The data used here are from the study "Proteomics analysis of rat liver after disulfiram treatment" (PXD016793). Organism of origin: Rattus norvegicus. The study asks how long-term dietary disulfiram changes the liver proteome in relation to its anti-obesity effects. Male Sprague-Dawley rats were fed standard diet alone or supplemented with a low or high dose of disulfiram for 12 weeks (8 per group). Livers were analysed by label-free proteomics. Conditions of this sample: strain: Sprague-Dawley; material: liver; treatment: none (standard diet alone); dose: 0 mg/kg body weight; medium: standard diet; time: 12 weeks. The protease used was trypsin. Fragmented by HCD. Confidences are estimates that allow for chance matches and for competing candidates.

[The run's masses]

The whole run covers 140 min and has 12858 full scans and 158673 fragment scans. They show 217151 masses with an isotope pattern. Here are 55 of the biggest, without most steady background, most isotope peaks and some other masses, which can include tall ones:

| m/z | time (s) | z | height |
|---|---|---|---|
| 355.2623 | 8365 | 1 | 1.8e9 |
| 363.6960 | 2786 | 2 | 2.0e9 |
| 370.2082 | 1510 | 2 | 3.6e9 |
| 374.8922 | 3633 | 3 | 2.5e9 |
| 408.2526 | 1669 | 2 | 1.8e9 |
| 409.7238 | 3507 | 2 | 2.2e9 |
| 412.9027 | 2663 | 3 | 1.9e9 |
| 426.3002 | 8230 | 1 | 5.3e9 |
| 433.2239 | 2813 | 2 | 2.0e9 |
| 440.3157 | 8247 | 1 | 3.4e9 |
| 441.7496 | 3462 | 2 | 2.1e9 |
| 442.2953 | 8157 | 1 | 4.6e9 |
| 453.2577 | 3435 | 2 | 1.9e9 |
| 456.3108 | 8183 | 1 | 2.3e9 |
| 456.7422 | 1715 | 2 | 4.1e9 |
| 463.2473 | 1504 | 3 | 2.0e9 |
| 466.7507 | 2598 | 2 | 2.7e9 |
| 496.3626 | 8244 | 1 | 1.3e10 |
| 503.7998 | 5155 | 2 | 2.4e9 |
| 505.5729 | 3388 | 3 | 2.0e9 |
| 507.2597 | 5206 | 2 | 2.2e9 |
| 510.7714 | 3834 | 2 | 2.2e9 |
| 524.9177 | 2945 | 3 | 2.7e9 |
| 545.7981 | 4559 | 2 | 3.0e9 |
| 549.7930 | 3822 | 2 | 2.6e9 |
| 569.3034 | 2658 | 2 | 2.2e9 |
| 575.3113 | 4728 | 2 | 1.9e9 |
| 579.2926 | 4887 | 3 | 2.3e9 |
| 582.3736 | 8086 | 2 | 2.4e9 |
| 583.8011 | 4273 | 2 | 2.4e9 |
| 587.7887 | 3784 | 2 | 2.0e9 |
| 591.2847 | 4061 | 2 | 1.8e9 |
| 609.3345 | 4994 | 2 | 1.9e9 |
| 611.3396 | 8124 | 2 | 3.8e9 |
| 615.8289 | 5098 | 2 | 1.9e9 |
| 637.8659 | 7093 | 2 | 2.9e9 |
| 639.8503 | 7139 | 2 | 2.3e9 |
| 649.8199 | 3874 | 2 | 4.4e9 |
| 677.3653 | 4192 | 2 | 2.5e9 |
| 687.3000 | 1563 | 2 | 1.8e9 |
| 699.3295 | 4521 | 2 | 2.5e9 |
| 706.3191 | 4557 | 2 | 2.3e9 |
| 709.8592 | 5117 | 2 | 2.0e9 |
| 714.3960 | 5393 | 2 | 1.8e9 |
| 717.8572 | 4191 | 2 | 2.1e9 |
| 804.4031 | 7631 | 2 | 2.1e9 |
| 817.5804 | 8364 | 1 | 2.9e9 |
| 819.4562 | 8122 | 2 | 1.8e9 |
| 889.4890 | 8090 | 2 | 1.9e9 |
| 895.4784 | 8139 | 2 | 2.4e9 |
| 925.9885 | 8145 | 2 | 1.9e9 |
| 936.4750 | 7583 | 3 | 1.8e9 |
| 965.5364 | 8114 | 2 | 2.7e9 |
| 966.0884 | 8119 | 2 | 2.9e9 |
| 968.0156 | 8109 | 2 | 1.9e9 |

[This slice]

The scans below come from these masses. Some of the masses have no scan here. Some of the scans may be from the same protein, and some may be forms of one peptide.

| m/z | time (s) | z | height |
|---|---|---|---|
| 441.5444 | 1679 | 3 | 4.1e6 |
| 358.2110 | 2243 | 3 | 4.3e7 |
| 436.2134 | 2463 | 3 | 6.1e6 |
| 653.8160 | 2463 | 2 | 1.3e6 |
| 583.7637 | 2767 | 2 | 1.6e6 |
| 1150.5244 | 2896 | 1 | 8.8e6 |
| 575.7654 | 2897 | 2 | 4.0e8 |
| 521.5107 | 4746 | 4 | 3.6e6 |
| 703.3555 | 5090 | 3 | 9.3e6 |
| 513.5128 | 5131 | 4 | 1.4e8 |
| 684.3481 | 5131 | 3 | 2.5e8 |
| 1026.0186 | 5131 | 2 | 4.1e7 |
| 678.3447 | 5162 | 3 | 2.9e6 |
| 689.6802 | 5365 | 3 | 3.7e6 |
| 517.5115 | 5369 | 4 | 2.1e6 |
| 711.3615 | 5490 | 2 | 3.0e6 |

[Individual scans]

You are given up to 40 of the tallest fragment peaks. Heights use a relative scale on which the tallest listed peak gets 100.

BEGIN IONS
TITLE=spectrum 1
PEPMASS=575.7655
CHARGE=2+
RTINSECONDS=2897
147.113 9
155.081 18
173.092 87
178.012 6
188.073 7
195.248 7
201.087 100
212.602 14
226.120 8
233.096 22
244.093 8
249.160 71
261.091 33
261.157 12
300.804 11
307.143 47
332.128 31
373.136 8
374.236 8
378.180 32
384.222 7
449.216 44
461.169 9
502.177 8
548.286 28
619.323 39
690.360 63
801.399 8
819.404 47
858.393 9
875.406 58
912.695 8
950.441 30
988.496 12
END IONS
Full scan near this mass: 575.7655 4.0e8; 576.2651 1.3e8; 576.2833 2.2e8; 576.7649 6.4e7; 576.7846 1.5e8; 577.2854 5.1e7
Annotated peaks:
147.113,y1
173.092,a2
201.087,b2
233.096,internal EM-CO
261.091,internal EM
307.143,y2
332.128,b3
378.180,y3
449.216,y4
461.169,b4
548.286,y5
619.323,y6
690.360,y7
801.399,y8-H2O
819.404,y8
950.441,y9
Ranking:
1. AEMEAAVAAC[Carbamidomethyl]K: 0.99

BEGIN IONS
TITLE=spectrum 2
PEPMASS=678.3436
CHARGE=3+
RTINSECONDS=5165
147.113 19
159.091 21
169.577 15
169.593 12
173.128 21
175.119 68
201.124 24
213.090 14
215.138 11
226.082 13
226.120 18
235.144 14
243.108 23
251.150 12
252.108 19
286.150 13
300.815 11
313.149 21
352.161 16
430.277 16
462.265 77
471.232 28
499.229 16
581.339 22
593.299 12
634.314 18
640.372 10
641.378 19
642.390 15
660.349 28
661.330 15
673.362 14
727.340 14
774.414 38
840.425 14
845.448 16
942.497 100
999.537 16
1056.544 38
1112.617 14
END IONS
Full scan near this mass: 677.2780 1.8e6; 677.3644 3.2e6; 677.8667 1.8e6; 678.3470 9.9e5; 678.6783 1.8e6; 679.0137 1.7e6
Annotated peaks:
159.091,imm. W
175.119,y1
226.120,internal D[Dehydrated]K
251.150,internal IH
252.108,internal HN
313.149,b3
430.277,y4
471.232,a4
499.229,b4
673.362,y6
727.340,b6
774.414,y7
840.425,b7
845.448,y8
942.497,y9
1056.544,y10
Ranking:
1. SD[Dehydrated]KWIDIHNPATNEVVGR: 0.60
2. S[Dehydrated]DKWIDIHNPATNEVVGR: 0.15
3. SDKWID[Dehydrated]IHNPATNEVVGR: 0.15

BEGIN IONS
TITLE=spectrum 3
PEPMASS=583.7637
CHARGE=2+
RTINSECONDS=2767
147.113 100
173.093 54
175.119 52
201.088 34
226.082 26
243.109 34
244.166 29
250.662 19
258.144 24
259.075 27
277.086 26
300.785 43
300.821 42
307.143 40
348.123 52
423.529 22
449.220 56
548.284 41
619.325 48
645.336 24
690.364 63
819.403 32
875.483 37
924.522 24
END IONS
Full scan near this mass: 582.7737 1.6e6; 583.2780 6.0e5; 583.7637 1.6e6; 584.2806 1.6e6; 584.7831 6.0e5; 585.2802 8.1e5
Relative to scan 1, the neutral mass is about 16.00 Da heavier. Recurring here: that scan's b2, y1, y2, y4, y5, y6, y7 and y8. Moved by the same mass: scan 1's b3 to 348.123.
Annotated peaks:
147.113,y1
173.093,a2
201.088,b2
259.075,internal EM[Oxidation]-H2O
277.086,internal EM[Oxidation]
307.143,y2
348.123,b3
449.220,y4
548.284,y5
619.325,y6
690.364,y7
819.403,y8
Ranking:
1. AEM[Oxidation]EAAVAAC[Carbamidomethyl]K: 0.99

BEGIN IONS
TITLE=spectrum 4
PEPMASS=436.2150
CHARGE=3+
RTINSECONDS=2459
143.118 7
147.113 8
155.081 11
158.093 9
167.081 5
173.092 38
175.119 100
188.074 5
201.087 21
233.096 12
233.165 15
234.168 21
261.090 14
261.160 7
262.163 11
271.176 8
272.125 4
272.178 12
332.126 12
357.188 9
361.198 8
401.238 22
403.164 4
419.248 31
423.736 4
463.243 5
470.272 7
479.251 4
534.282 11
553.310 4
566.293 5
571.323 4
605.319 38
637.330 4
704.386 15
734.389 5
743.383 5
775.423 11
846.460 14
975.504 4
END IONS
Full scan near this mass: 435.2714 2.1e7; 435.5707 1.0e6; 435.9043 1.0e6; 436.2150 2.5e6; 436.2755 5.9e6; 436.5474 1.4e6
Relative to scan 1, the neutral mass is about 156.11 Da heavier. Recurring here: scan 1's b2 and b3. Shifted by that mass: that scan's y2 to 463.243 (y3 here), y3 to 534.282 (y4 here), y4 to 605.319 (y5 here), y5 to 704.386 (y6 here), y6 to 775.423 (y7 here).
Annotated peaks:
158.093,y1-NH3
173.092,a2
175.119,y1
201.087,b2
233.096,internal EM-CO
261.090,internal EM
272.125,internal EAA
332.126,b3
403.164,internal MEAA
423.736,y8²⁺
463.243,y3
479.251,y9-H2O²⁺
534.282,y4
605.319,y5
704.386,y6
775.423,y7
846.460,y8
975.504,y9
Ranking:
1. AEMEAAVAAC[Carbamidomethyl]KR: 0.99

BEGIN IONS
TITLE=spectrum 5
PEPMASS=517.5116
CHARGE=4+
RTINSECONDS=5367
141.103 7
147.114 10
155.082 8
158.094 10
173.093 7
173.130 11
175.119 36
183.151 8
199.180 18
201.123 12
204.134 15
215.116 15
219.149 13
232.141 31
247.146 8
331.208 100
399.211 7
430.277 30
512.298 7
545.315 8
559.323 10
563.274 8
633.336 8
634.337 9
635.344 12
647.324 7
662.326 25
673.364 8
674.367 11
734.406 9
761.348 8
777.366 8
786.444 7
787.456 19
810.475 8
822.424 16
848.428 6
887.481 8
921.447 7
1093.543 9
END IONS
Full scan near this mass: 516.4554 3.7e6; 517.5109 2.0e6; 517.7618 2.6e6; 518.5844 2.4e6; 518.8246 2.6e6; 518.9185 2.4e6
Annotated peaks:
155.082,internal AT-H2O
158.094,y1-NH3
173.093,internal AT
175.119,y1
215.116,y2-NH3
232.141,y2
331.208,y3
430.277,y4
559.323,y5
563.274,b9²⁺
647.324,b11²⁺
673.364,y6
761.348,b6
Ranking:
1. SDKW[Oxidation]IDIHNPATNEVVGR: 0.70
2. anything else: 0.30

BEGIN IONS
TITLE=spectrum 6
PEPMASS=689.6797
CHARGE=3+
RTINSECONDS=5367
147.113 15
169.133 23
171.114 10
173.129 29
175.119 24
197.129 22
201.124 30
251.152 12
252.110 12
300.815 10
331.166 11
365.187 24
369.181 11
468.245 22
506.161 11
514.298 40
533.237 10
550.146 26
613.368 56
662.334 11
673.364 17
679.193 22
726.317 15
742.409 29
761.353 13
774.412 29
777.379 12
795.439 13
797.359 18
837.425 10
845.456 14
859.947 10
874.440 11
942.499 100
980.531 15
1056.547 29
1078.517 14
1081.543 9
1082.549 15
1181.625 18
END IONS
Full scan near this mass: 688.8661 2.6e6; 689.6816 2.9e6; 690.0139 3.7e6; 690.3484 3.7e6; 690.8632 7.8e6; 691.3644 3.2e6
Annotated peaks:
175.119,y1
331.166,b3
533.237,b4
673.364,y6
761.353,b6
774.412,y7
845.456,y8
859.947,y15-H2O²⁺
874.440,b7
942.499,y9
1056.547,y10
Ranking:
1. SDKW[Oxidation]IDIHNPATNEVVGR: 0.90

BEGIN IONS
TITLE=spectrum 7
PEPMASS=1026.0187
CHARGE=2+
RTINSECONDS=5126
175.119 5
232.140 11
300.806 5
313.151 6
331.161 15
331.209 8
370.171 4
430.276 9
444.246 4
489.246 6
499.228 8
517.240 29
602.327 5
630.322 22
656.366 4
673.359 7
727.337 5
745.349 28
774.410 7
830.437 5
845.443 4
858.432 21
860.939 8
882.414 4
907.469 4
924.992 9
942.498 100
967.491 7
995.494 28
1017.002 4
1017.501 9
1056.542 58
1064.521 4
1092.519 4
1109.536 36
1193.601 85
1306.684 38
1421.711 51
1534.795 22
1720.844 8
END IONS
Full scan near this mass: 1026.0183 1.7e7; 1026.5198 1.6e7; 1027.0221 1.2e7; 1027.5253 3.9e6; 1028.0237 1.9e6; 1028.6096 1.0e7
Relative to scan 6, this peptide measures about 15.99 Da lighter. The peaks in common include scan 6's b3, y1, y6, y7, y8, y9 and y10. Shifted by that mass: that scan's b4 to 517.240, b6 to 745.349, b7 to 858.432.
Annotated peaks:
175.119,y1
232.140,y2
313.151,b3-H2O
331.161,b3
331.209,y3
430.276,y4
489.246,a4
499.228,b4-H2O
517.240,b4
602.327,a5
630.322,b5
673.359,y6
727.337,b6-H2O
745.349,b6
774.410,y7
830.437,a7
845.443,y8
858.432,b7
860.939,y15²⁺
924.992,y16²⁺
942.498,y9
967.491,a8
995.494,b8
1017.501,parent-NH3²⁺
1056.542,y10
1092.519,b9-NH3
1109.536,b9
1193.601,y11
1306.684,y12
1421.711,y13
1534.795,y14
Ranking:
1. SDKWIDIHNPATNEVVGR: 0.99

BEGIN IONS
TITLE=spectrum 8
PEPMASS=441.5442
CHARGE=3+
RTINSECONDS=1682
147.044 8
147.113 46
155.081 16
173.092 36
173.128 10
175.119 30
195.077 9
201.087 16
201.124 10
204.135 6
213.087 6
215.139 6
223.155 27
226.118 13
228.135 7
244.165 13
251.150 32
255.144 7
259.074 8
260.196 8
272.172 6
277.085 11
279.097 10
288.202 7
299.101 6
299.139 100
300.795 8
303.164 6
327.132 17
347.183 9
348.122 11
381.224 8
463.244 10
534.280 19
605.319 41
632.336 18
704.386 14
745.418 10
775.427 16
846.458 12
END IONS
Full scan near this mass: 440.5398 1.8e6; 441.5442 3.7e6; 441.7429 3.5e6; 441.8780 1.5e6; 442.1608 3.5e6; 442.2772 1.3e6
Relative to scan 4, this peptide measures about 15.99 Da heavier. Recurring here: scan 4's b2, y1, y3, y4, y5, y6, y7 and y8. Shifted by that mass: scan 4's b3 to 348.122.
Annotated peaks:
173.092,a2
175.119,y1
201.087,b2
303.164,y5²⁺
348.122,b3
463.244,y3
534.280,y4
605.319,y5
704.386,y6
775.427,y7
846.458,y8
Ranking:
1. AEM[Oxidation]EAAVAAC[Carbamidomethyl]KR: 0.99

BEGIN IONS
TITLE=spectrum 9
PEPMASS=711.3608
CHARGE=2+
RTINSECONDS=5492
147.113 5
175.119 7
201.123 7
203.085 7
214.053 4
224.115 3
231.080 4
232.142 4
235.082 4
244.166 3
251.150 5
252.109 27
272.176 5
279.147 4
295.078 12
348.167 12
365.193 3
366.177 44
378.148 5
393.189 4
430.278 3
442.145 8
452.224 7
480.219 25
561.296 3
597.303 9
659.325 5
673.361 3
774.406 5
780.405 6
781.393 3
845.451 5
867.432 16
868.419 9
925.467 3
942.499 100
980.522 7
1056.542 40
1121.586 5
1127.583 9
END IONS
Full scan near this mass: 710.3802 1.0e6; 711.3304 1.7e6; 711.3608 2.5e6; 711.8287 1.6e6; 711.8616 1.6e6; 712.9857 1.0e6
Relative to scan 7, this peptide measures about 629.32 Da lighter. Recurring here: that scan's y1, y2, y4, y6, y7, y8, y9 and y10. Shifted by that mass: that scan's b8 to 366.177 (b3 here), b9 to 480.219 (b4 here).
Annotated peaks:
175.119,y1
201.123,a2
224.115,internal HN-CO
232.142,y2
251.150,internal IH
252.109,internal HN
348.167,b3-H2O
365.193,internal IHN
366.177,b3
430.278,y4
452.224,a4
480.219,b4
597.303,y11²⁺
673.361,y6
774.406,y7
845.451,y8
925.467,y9-NH3
942.499,y9
1056.542,y10
Ranking:
1. DIHNPATNEVVGR: 0.99

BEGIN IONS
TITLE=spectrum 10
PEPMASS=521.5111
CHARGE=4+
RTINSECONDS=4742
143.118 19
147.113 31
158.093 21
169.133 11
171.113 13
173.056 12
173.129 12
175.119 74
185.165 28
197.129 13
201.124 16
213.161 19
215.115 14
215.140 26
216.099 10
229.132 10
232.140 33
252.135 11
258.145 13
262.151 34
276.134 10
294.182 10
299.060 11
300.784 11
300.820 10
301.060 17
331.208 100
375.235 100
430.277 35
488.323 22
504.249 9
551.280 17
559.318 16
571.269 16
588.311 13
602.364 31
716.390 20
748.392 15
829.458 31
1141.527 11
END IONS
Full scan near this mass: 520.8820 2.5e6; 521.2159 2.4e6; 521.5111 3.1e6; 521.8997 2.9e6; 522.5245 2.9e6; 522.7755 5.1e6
Annotated peaks:
158.093,y1-NH3
175.119,y1
215.115,y2-NH3
232.140,y2
331.208,y3
430.277,y4
559.318,y5
571.269,b9²⁺
1141.527,b9
Ranking:
1. SDKW[Dioxidation]IDIHNPATNEVVGR: 0.35
2. anything else: 0.65

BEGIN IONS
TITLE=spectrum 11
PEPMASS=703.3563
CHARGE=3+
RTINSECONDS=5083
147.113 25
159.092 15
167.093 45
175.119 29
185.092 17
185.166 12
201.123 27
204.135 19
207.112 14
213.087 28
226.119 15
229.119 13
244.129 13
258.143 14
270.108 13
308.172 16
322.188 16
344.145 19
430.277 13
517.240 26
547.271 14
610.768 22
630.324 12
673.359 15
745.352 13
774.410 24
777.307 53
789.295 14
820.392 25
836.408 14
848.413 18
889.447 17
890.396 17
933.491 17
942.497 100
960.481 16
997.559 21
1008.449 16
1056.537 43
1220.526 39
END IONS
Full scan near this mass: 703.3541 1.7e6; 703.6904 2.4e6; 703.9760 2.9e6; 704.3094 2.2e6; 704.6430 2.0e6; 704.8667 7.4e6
Relative to scan 7, this peptide measures about 57.02 Da heavier. The peaks in common include scan 7's b5, b6, y1, y4, y6, y7, y9 and y10. Moved by the same mass, divided by the ion's charge: scan 7's y15²⁺ to 889.447.
Annotated peaks:
159.092,imm. W
175.119,y1
430.277,y4
517.240,b4
630.324,b5
673.359,y6
745.352,b6
774.410,y7
889.447,y15²⁺
942.497,y9
1056.537,y10
Ranking:
1. SDKWIDIH[Carbamidomethyl]NPATNEVVGR: 0.75
2. anything else: 0.25

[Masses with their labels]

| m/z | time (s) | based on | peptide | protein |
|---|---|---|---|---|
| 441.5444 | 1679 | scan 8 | AEM[Oxidation]EAAVAAC[Carbamidomethyl]KR | Aldh6a1 |
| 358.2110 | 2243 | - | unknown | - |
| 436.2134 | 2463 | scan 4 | AEMEAAVAAC[Carbamidomethyl]KR | Aldh6a1 |
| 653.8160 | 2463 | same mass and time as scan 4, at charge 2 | AEMEAAVAAC[Carbamidomethyl]KR | Aldh6a1 |
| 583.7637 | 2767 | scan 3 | AEM[Oxidation]EAAVAAC[Carbamidomethyl]K | Aldh6a1 |
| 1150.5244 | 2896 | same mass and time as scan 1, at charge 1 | AEMEAAVAAC[Carbamidomethyl]K | Aldh6a1 |
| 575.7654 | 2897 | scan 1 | AEMEAAVAAC[Carbamidomethyl]K | Aldh6a1 |
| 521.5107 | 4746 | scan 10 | SDKW[Dioxidation]IDIHNPATNEVVGR (only a guess) | Aldh6a1, if the peptide is right |
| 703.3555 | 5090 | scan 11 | SDKWIDIH[Carbamidomethyl]NPATNEVVGR (uncertain) | Aldh6a1, if the peptide is right |
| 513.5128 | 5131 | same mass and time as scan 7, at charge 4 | SDKWIDIHNPATNEVVGR | Aldh6a1 |
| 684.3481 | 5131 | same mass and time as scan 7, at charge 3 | SDKWIDIHNPATNEVVGR | Aldh6a1 |
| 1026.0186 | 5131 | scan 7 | SDKWIDIHNPATNEVVGR | Aldh6a1 |
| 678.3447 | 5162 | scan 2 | SD[Dehydrated]KWIDIHNPATNEVVGR (site uncertain) | Aldh6a1 |
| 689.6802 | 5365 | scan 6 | SDKW[Oxidation]IDIHNPATNEVVGR | Aldh6a1 |
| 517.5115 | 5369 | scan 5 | SDKW[Oxidation]IDIHNPATNEVVGR (uncertain) | Aldh6a1, if the peptide is right |
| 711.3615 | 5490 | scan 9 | DIHNPATNEVVGR | Aldh6a1 |

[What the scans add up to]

- Scans 1, 2, 3, 4, 6, 7, 8 and 9: 4 peptides of Methylmalonate-semialdehyde/malonate-semialdehyde dehydrogenase [acylating], mitochondrial (Aldh6a1, Q02253). These scans cover residues 53-70 and 77-88 of its 535 residues. Scans 5, 10 and 11 may belong here too.